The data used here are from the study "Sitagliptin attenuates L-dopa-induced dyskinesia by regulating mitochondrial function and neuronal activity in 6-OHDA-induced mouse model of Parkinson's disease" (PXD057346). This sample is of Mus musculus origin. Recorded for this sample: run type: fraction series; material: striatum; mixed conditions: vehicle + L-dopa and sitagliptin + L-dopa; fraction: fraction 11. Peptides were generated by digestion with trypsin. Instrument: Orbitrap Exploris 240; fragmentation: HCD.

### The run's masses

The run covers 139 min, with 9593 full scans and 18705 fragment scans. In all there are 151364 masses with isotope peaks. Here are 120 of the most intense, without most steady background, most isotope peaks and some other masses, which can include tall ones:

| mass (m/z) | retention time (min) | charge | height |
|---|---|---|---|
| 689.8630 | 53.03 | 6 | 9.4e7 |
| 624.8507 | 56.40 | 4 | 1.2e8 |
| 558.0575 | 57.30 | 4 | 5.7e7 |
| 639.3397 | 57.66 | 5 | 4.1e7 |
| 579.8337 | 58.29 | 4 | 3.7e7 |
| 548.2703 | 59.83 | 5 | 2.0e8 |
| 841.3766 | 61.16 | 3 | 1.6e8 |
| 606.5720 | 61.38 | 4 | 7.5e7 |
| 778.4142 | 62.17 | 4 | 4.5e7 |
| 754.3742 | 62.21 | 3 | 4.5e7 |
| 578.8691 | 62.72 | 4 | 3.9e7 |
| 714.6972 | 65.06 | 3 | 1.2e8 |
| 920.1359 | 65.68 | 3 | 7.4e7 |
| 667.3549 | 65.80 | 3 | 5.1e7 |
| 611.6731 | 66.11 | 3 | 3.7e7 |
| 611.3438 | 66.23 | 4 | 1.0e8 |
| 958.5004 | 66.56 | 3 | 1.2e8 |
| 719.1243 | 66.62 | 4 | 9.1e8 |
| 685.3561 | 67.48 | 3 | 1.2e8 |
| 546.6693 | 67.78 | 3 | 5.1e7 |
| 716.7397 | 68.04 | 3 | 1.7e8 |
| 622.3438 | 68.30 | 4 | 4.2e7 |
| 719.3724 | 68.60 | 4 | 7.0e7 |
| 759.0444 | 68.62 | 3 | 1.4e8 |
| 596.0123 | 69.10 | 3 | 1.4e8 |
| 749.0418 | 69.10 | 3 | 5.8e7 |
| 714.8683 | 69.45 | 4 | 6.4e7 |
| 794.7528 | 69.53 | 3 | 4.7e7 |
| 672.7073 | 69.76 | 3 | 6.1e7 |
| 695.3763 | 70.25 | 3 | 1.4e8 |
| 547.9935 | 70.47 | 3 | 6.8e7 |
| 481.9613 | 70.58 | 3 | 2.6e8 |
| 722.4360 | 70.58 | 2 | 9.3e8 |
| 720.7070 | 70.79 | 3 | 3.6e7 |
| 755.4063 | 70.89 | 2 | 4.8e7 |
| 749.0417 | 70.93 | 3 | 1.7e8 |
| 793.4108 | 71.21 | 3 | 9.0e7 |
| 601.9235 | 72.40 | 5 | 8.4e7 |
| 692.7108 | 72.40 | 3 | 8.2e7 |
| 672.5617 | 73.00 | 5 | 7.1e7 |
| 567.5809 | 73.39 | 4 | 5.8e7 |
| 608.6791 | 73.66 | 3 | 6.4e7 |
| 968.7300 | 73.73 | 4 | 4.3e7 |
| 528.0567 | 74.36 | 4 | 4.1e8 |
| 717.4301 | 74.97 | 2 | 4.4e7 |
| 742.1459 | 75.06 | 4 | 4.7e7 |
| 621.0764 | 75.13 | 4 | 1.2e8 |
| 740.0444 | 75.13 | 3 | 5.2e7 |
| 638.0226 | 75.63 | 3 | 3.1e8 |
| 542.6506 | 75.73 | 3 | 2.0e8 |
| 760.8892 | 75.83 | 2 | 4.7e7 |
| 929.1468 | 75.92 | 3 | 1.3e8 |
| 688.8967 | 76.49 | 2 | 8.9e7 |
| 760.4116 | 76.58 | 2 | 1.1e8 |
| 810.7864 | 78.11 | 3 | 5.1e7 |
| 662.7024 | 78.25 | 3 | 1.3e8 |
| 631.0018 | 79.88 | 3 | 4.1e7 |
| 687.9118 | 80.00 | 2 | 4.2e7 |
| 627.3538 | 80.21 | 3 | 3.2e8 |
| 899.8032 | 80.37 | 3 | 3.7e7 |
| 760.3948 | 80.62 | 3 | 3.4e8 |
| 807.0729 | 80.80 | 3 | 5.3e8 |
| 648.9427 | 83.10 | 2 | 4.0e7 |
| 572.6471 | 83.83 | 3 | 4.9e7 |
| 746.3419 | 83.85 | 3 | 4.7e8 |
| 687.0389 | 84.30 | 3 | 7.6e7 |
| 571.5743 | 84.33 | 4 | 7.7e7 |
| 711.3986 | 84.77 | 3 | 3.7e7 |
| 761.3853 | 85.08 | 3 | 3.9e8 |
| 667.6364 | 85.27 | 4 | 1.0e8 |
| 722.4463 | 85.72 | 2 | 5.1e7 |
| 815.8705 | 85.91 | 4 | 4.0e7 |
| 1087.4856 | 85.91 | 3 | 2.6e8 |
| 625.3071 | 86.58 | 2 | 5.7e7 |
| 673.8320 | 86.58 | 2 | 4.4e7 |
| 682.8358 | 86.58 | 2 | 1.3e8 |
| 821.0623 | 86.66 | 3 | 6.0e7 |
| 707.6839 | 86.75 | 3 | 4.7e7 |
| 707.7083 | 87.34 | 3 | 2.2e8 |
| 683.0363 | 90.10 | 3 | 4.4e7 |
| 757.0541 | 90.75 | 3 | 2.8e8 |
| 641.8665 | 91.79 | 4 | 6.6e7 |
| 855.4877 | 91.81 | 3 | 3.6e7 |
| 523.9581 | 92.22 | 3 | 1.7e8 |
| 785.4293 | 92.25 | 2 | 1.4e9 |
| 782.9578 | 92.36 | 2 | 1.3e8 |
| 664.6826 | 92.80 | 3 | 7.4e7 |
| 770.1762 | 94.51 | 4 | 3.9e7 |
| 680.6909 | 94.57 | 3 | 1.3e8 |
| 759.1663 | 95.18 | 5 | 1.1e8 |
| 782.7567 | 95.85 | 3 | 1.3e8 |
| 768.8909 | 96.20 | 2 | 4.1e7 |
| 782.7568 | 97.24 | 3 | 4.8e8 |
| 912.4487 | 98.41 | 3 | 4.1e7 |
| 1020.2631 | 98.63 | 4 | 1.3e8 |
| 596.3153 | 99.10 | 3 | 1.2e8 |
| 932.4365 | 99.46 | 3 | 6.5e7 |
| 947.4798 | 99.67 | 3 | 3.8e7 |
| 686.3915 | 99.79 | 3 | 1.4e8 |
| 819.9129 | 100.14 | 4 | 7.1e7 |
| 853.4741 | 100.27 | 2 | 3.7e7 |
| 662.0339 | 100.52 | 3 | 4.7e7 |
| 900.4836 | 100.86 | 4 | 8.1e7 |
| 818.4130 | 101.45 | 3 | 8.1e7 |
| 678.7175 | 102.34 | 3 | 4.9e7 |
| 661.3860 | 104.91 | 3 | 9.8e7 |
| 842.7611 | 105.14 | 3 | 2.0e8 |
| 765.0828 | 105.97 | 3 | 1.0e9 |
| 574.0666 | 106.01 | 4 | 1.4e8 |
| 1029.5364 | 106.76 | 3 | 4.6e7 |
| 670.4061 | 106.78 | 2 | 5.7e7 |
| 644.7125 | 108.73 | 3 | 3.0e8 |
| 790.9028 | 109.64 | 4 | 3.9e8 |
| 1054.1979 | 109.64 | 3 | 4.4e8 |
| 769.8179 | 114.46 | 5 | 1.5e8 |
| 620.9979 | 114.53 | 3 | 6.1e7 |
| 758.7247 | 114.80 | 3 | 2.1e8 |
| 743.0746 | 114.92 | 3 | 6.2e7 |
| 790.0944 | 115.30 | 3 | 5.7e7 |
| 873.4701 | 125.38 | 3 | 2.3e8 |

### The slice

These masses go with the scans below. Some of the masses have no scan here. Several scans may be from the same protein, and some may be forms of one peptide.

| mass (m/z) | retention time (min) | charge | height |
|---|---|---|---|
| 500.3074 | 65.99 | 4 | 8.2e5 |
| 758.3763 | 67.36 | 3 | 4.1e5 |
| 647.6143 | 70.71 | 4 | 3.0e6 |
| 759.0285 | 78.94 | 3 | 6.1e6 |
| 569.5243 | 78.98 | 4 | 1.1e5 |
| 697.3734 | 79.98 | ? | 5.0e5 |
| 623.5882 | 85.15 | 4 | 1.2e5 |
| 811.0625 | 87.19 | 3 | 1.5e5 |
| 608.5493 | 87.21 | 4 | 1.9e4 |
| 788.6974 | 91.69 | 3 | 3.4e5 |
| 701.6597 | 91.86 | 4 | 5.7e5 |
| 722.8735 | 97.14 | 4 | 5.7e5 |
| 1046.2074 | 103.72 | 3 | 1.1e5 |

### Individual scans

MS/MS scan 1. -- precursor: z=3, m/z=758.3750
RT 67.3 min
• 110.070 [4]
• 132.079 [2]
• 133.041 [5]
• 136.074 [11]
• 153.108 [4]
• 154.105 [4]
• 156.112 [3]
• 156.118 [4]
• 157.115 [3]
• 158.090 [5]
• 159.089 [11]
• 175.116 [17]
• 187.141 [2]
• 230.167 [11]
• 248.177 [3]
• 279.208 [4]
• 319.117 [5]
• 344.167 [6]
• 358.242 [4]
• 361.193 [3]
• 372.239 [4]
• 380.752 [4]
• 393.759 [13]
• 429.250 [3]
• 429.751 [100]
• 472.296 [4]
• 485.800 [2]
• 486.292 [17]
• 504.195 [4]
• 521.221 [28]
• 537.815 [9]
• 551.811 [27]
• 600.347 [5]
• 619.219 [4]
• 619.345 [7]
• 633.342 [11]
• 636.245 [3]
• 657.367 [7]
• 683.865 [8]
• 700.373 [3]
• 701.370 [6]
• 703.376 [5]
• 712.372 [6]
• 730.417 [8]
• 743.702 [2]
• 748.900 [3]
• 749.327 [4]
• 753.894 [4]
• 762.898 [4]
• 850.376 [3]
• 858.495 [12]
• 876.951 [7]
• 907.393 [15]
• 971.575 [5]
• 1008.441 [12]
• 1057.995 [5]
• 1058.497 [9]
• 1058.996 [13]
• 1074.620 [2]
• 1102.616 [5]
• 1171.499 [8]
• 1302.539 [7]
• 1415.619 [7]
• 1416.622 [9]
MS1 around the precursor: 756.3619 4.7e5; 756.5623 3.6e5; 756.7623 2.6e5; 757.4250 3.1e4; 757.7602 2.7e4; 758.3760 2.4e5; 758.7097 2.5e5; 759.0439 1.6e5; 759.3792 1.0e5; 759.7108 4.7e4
Candidate sequences: unknown

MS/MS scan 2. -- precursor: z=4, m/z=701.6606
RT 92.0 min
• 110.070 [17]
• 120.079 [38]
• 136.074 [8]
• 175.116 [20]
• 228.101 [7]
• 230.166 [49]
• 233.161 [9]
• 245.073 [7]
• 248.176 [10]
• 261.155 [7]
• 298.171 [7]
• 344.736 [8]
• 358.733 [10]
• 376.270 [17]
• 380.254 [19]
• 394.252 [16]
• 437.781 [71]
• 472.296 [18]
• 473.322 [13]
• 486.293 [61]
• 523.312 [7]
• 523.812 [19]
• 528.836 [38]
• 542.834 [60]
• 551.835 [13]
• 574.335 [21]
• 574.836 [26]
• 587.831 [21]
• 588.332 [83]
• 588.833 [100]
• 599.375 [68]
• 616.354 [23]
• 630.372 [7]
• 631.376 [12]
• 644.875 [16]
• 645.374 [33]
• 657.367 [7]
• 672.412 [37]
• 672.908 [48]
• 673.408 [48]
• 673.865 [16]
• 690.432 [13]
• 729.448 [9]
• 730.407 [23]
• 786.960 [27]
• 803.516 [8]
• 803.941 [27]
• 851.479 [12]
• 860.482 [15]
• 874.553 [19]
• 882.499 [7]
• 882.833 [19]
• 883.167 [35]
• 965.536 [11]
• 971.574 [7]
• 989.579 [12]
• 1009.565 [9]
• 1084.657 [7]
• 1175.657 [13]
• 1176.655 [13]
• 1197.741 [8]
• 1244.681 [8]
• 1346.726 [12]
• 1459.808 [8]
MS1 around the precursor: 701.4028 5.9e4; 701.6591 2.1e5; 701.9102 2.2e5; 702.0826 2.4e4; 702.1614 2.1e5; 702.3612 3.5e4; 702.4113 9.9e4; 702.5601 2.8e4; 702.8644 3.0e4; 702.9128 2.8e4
Candidate sequences:
1. [TMT6plex]-EK[TMT6plex]APSIIFIDELDAIGTK[TMT6plex]R (prob. 99%)
Peaks accounted for:
120.079 imm(F)
175.116 y1
230.166 tag ion
233.161 int(IF-CO)
245.073 int(DE)
261.155 int(IF)
298.171 int(PSI)
358.733 b2²⁺
394.252 b3²⁺
437.781 y6²⁺
486.293 b5²⁺
542.834 b6²⁺
551.835 y8²⁺
599.375 b7²⁺
616.354 y9²⁺
672.908 b8²⁺
673.408 y4-NH3
673.865 y10²⁺
690.432 y4
729.448 b9²⁺
730.407 y11²⁺
786.960 b10²⁺
803.516 y5
803.941 y12²⁺
851.479 b11²⁺
860.482 y13²⁺
874.553 y6
965.536 b13²⁺
971.574 b5
989.579 y7
1084.657 b6
1197.741 b7
1346.726 y10
1459.808 y11

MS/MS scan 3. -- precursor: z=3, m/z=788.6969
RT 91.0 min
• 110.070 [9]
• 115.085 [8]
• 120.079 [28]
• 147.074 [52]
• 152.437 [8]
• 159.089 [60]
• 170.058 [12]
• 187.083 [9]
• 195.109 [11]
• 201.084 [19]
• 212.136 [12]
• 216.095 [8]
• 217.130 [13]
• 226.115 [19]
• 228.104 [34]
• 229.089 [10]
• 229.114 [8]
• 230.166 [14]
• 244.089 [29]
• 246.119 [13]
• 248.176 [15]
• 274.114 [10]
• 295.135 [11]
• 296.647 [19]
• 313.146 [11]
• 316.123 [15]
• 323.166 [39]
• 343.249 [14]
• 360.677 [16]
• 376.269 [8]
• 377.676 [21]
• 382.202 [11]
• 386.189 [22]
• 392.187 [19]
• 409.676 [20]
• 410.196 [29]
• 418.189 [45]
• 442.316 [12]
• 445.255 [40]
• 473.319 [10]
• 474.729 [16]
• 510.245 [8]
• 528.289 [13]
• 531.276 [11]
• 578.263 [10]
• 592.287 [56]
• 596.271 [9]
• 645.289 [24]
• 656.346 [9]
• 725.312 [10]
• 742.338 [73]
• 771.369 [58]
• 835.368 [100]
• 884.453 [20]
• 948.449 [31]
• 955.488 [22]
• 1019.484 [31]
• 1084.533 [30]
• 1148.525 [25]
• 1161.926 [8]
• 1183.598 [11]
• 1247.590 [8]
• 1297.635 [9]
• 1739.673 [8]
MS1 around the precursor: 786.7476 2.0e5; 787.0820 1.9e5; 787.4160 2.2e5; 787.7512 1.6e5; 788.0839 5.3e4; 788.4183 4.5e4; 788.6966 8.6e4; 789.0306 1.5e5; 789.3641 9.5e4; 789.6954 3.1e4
Candidate sequences:
1. [TMT6plex]-GSAM[Oxidation]QDLAEVNNFPPQSWQ (prob. 99%)
Peaks accounted for:
120.079 imm(F)
147.074 y1
159.089 imm(W)
195.109 int(PP)
201.084 int(AE)
216.095 int(QS)
226.115 int(PQ)
229.089 int(NN)
229.114 int(DL)
230.166 tag ion
244.089 int(QD)
246.119 int(SW-CO)
274.114 int(SW)
295.135 int(PQS-H2O)
313.146 int(PQS)
316.123 y2-NH3
323.166 int(PPQ)
410.196 int(PPQS)
445.255 b3
528.289 b4-CH4SO
592.287 b4
596.271 int(PPQSW)
645.289 y5
656.346 b5-CH4SO
725.312 y6-NH3
742.338 y6
771.369 b6-CH4SO
835.368 b6
884.453 b7-CH4SO
948.449 b7
955.488 b8-CH4SO
1019.484 b8
1084.533 b9-CH4SO
1148.525 b9
1183.598 b10-CH4SO
1247.590 b10
1297.635 b11-CH4SO

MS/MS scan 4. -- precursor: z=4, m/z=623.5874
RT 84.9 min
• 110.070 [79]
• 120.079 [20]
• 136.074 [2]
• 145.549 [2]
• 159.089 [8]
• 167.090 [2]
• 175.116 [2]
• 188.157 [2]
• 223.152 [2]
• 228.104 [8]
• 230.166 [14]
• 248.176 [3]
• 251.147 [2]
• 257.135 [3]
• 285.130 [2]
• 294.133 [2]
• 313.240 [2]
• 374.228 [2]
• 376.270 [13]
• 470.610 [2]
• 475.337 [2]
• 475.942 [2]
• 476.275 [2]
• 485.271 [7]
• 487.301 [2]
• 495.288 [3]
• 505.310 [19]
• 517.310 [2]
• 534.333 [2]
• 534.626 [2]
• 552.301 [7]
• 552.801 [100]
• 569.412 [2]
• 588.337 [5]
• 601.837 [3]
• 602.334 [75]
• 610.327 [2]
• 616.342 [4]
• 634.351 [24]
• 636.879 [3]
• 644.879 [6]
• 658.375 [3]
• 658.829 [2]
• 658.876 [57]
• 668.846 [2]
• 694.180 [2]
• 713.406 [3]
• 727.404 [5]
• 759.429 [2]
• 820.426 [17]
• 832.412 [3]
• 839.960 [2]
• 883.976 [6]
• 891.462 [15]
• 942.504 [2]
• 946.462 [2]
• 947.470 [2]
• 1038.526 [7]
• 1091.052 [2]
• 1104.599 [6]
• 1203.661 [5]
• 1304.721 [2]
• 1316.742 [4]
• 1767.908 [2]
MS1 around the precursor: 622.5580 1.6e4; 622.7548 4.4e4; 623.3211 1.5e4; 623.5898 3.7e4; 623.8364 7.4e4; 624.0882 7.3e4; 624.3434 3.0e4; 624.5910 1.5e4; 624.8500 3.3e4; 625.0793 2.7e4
Candidate sequences:
1. [TMT6plex]-K[TMT6plex]C[Carbamidomethyl]IEDVIHFAWEEK[TMT6plex] (prob. 99%)
Peaks accounted for:
110.070 imm(H)
120.079 imm(F)
159.089 imm(W)
223.152 int(IH-CO)
230.166 tag ion
251.147 int(IH)
257.135 int(HF-CO)
285.130 int(HF)
374.228 b2²⁺
376.270 y1
485.271 b8³⁺
487.301 y2-H2O
495.288 b4²⁺
505.310 y2
552.801 b5²⁺
602.334 b6²⁺
616.342 y3-H2O
634.351 y3
658.876 b7²⁺
727.404 b8²⁺
820.426 y4
891.462 y5
1038.526 y6
1104.599 b5
1203.661 b6
1316.742 b7

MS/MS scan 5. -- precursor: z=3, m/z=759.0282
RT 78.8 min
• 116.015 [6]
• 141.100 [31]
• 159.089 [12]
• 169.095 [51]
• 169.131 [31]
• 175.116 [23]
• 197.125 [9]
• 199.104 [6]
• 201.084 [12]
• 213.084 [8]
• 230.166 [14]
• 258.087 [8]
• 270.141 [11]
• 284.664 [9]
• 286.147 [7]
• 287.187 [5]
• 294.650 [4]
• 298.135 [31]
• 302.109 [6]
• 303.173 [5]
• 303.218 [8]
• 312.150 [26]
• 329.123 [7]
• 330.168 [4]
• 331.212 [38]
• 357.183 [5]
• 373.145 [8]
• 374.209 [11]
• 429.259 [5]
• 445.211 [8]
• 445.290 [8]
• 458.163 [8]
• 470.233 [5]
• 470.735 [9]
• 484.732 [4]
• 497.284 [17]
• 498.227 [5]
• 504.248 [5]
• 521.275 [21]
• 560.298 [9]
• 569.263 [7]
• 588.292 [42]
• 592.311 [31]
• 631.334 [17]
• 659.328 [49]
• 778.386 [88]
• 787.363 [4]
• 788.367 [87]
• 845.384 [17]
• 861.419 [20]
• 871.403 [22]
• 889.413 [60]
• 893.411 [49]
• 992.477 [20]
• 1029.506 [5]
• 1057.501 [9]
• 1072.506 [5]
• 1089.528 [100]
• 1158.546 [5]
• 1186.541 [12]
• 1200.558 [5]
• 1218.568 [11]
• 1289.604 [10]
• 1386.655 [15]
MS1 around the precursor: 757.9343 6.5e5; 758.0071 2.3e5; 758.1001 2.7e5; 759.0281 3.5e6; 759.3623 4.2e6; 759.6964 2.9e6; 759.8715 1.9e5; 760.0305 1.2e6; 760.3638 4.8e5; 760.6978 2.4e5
Candidate sequences:
1. [TMT6plex]-TPC[Carbamidomethyl]AETPAEPVDWAFAQR (prob. 99%)
Peaks accounted for:
141.100 int(PA-CO)
159.089 imm(W)
169.095 int(PA)
169.131 int(PV-CO)
175.116 y1
197.125 int(PV)
199.104 int(TP)
201.084 int(AE)
230.166 tag ion
258.087 int(PC[Carbamidomethyl])
270.141 int(TPA)
286.147 y2-NH3
298.135 int(PAE)
302.109 int(DW)
303.173 y2
303.218 a1
312.150 int(PVD)
329.123 int(PC[Carbamidomethyl]A)
331.212 b1
357.183 y3-NH3
373.145 int(DWA)
374.209 y3
458.163 int(PC[Carbamidomethyl]AE)
498.227 int(PVDW)
504.248 y4-NH3
521.275 y4
560.298 a3
569.263 int(PVDWA)
588.292 b3
592.311 y5
631.334 a4
659.328 b4
778.386 y6
788.367 b5
861.419 a6
871.403 b6-H2O
889.413 b6
893.411 y7
992.477 y8
1029.506 a8
1057.501 b8
1072.506 y9-NH3
1089.528 y9
1158.546 a9
1186.541 b9
1200.558 y10-H2O
1218.568 y10
1289.604 y11
1386.655 y12

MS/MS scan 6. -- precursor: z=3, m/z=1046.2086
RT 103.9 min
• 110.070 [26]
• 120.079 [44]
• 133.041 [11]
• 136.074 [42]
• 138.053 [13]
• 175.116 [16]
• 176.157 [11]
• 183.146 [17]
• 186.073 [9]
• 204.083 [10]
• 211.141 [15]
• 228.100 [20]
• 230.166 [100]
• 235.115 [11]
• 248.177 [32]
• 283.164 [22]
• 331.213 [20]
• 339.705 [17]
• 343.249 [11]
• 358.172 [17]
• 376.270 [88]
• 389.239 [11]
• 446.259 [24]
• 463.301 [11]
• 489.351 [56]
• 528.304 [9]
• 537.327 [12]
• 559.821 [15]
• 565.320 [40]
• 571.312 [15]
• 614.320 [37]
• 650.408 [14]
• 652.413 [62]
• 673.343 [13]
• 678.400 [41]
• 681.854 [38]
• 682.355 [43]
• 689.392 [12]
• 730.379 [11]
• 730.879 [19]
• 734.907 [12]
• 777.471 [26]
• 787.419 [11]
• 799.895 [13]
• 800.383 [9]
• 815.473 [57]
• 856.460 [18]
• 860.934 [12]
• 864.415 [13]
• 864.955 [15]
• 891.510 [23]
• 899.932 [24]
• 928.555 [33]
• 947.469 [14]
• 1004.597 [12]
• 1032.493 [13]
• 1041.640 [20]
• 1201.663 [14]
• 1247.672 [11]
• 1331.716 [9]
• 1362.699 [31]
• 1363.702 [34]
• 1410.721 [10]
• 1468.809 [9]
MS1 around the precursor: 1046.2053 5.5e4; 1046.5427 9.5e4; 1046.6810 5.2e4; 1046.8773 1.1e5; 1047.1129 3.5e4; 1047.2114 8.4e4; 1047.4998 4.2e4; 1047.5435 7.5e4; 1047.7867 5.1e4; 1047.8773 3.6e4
Candidate sequences:
1. [TMT6plex]-TPHLVNLNEDPLM[Oxidation]SEC[Carbamidomethyl]LLYYIK[TMT6plex] (prob. 99%)
Peaks accounted for:
110.070 imm(H)
133.041 imm(C(cam))
136.074 imm(Y)
183.146 int(PL-CO)
211.141 int(PL)
230.166 tag ion
235.115 int(PH)
283.164 b3²⁺
331.213 b1
339.705 b4²⁺
358.172 int(PLM[Oxidation])
376.270 y1
389.239 b5²⁺
446.259 b6²⁺
489.351 y2
537.327 a3
559.821 b8²⁺
565.320 b3
650.408 a4
652.413 y3
673.343 b10-NH3²⁺
678.400 b4
681.854 b10²⁺
682.355 b10²⁺ isotope
730.379 b11²⁺
777.471 b5
815.473 y4
891.510 b6
928.555 y5
1004.597 b7
1041.640 y6
1201.663 y7
1247.672 b9
1362.699 b10
1363.702 b10 isotope

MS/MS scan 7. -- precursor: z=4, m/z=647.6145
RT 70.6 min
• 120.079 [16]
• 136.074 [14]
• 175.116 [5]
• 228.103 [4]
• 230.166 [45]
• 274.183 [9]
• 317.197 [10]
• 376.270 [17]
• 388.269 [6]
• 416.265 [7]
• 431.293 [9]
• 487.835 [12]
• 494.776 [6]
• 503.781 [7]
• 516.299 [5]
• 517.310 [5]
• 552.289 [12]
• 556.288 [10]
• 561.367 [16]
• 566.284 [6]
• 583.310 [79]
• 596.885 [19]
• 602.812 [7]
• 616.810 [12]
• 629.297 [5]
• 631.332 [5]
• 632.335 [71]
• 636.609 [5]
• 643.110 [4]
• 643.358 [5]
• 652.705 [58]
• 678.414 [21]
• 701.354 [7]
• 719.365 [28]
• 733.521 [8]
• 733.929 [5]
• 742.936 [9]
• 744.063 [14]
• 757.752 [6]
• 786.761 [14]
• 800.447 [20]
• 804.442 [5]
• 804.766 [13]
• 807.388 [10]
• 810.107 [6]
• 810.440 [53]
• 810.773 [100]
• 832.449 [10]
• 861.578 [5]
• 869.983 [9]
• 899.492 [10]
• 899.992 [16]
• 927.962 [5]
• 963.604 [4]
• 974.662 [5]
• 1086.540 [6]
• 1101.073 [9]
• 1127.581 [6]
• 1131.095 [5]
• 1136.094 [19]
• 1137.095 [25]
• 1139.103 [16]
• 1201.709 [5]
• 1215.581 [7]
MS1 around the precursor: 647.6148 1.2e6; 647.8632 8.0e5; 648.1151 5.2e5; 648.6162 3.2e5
Candidate sequences:
1. [TMT6plex]-SVTDSIRDEYAFLQK[TMT6plex]K[TMT6plex] (prob. 99%)
Peaks accounted for:
120.079 imm(F)
136.074 imm(Y)
230.166 tag ion
317.197 b1
376.270 y1
388.269 a2
416.265 b2
431.293 y3²⁺
487.835 y4²⁺
494.776 b7²⁺
517.310 b3
552.289 b8²⁺
561.367 y5²⁺
596.885 y6²⁺
616.810 b9²⁺
632.335 b4
643.110 prec-H2O⁴⁺
643.358 prec-NH3⁴⁺
652.705 y12³⁺
678.414 y7²⁺
701.354 b5-H2O
719.365 b5
733.521 y2
733.929 y8-H2O²⁺
742.936 y8²⁺
757.752 y15³⁺
800.447 y9²⁺
807.388 b12²⁺
832.449 b6
861.578 y3
869.983 y10-NH3²⁺
927.962 b14²⁺
974.662 y4
1086.540 b8-NH3
1215.581 b9-NH3

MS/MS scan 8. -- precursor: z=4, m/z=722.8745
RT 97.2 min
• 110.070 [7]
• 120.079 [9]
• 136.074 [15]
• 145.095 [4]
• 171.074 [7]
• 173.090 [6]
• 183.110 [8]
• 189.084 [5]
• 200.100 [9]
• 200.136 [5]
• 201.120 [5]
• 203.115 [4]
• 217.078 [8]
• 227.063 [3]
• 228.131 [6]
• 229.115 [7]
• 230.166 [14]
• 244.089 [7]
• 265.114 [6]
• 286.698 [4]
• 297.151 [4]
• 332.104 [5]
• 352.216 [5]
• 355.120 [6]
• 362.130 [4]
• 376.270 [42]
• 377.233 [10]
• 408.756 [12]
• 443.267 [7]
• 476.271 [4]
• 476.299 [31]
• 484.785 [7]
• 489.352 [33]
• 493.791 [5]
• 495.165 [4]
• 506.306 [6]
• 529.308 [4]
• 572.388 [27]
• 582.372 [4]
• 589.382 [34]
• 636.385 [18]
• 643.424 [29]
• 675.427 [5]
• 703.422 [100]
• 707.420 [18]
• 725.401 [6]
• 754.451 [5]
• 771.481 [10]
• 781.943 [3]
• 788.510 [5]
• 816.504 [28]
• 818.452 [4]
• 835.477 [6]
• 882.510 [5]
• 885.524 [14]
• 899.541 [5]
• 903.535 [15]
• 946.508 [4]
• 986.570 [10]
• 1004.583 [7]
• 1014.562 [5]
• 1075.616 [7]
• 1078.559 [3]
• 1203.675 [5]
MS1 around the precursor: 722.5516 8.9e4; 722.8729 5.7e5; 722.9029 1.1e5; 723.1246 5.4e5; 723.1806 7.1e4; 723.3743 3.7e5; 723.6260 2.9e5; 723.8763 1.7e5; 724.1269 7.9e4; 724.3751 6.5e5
Candidate sequences:
1. [TMT6plex]-FVLNLSTAQVEYSEDQQAM[Oxidation]LK[TMT6plex] (prob. 99%)
Peaks accounted for:
120.079 imm(F)
136.074 imm(Y)
145.095 int(TA-CO)
171.074 int(ST-H2O)
173.090 int(TA)
183.110 int(LS-H2O)
189.084 int(ST)
200.100 int(AQ)
200.136 int(LN-CO)
201.120 int(LS)
217.078 int(SE)
228.131 int(LN)
229.115 int(VE)
230.166 tag ion
244.089 int(DQ)
332.104 int(SED)
376.270 y1
377.233 b1
476.299 b2
489.352 y2
495.165 int(YSED)
572.388 y3-CH4SO
589.382 b3
636.385 y3
643.424 y4-CH4SO
675.427 a4
703.422 b4
707.420 y4
771.481 y5-CH4SO
788.510 a5
816.504 b5
818.452 y5-NH3
835.477 y5
885.524 b6-H2O
899.541 y6-CH4SO
903.535 b6
946.508 y6-NH3
986.570 b7-H2O
1004.583 b7
1014.562 y7-CH4SO
1075.616 b8
1078.559 y7
1203.675 b9

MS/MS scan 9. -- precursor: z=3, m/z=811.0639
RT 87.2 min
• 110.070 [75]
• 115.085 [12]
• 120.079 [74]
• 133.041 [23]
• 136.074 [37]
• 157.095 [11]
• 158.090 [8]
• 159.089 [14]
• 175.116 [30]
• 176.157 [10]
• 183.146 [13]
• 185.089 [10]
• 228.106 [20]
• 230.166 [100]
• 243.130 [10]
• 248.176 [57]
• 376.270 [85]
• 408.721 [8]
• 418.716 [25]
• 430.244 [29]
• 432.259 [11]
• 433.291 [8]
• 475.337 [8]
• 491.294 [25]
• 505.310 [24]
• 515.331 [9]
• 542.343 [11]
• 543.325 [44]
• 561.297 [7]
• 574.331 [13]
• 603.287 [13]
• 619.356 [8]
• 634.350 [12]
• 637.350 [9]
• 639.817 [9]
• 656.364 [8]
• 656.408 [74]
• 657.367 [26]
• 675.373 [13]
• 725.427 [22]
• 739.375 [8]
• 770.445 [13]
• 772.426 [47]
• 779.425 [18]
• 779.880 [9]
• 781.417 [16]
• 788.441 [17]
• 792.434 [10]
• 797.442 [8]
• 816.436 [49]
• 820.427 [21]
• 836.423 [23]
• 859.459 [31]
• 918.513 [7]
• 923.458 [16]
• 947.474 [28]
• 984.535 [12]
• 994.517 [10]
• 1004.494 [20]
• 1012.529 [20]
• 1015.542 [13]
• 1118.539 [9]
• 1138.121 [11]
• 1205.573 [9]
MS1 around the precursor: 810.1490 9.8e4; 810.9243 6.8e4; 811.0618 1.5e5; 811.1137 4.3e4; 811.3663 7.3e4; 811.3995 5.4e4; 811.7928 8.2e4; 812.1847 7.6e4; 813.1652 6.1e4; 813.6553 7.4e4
Candidate sequences:
1. [TMT6plex]-AEILC[Carbamidomethyl]MGNSFGVSPTM[Oxidation]DK[TMT6plex] (prob. 99%)
Peaks accounted for:
120.079 imm(F)
133.041 imm(C(cam))
230.166 tag ion
376.270 y1
418.716 y5²⁺
430.244 b2
491.294 y2
515.331 a3
543.325 b3
574.331 y3-CH4SO
656.408 b4
675.373 y4-CH4SO
739.375 y4
772.426 y5-CH4SO
788.441 a5
816.436 b5
836.423 y5
859.459 y6-CH4SO
923.458 y6
947.474 b6
1004.494 b7
1015.542 y8-CH4SO
1118.539 b8
1205.573 b9

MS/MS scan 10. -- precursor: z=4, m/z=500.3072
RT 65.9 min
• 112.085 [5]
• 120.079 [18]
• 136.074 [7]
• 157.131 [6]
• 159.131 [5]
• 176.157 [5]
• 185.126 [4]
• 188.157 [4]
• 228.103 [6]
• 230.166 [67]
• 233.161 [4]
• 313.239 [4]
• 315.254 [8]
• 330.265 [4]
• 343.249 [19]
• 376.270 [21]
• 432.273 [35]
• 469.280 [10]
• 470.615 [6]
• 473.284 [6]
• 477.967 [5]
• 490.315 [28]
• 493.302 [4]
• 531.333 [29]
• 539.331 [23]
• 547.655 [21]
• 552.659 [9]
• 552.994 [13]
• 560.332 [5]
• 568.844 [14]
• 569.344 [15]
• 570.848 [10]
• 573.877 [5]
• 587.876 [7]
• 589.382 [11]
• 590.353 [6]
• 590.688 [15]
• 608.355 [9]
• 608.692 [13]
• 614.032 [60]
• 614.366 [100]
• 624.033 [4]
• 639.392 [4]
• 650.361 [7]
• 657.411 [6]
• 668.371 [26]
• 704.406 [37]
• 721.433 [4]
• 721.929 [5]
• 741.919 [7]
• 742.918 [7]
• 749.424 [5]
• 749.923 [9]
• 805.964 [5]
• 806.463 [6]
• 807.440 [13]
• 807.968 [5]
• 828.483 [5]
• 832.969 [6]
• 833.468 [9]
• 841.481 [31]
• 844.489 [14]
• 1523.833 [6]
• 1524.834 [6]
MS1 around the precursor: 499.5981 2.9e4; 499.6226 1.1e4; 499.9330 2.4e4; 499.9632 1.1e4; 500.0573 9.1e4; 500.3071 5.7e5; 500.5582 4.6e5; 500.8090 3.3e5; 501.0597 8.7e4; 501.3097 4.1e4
Candidate sequences:
1. [TMT6plex]-LFVDK[TMT6plex]IREYK[TMT6plex] (prob. 99%)
Peaks accounted for:
112.085 imm(R-NH3)
120.079 imm(F)
136.074 imm(Y)
230.166 tag ion
315.254 a1
343.249 b1
376.270 y1
432.273 y6³⁺
469.280 y5²⁺
470.615 y7³⁺
490.315 b2
531.333 b5²⁺
539.331 y2
552.659 y9³⁺
552.994 y9³⁺ isotope
587.876 b6²⁺
589.382 b3
639.392 y6-NH3²⁺
650.361 y3-H2O
657.411 b7-NH3²⁺
668.371 y3
704.406 b4
721.433 b8-H2O²⁺
721.929 b8-NH3²⁺
806.463 y4-H2O
807.440 y4-NH3
828.483 y9²⁺

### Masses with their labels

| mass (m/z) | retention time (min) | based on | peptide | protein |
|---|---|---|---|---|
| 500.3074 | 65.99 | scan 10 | [TMT6plex]-LFVDK[TMT6plex]IREYK[TMT6plex] | Atp5pf |
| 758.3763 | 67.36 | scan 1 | unlabelled | - |
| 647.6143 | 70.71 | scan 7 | [TMT6plex]-SVTDSIRDEYAFLQK[TMT6plex]K[TMT6plex] | Dnm1l |
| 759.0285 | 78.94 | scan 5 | [TMT6plex]-TPC[Carbamidomethyl]AETPAEPVDWAFAQR | Kif1a |
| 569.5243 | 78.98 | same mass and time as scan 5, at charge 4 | [TMT6plex]-TPC[Carbamidomethyl]AETPAEPVDWAFAQR | Kif1a |
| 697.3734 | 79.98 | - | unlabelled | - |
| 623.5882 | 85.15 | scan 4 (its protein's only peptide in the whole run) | [TMT6plex]-K[TMT6plex]C[Carbamidomethyl]IEDVIHFAWEEK[TMT6plex] | Gpt2 (rests on one peptide) |
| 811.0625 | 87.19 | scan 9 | [TMT6plex]-AEILC[Carbamidomethyl]MGNSFGVSPTM[Oxidation]DK[TMT6plex] | Rapgef2 |
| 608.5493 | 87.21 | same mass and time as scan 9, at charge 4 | [TMT6plex]-AEILC[Carbamidomethyl]MGNSFGVSPTM[Oxidation]DK[TMT6plex] | Rapgef2 |
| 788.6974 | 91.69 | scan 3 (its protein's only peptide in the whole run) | [TMT6plex]-GSAM[Oxidation]QDLAEVNNFPPQSWQ | Ap1g1 (rests on one peptide) |
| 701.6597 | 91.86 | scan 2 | [TMT6plex]-EK[TMT6plex]APSIIFIDELDAIGTK[TMT6plex]R | Psmc3 |
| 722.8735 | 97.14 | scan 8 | [TMT6plex]-FVLNLSTAQVEYSEDQQAM[Oxidation]LK[TMT6plex] | Kif1a |
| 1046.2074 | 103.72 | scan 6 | [TMT6plex]-TPHLVNLNEDPLM[Oxidation]SEC[Carbamidomethyl]LLYYIK[TMT6plex] | Kif1a (or a close relative) |

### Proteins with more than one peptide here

- Scans 5, 6 and 8: 3 peptides of Kinesin-like protein KIF1A (Kif1a, P33173). These scans cover residues 491-512, 607-624 and 1622-1642 of its 1695 residues. 1 of the peptides could also come from a close relative.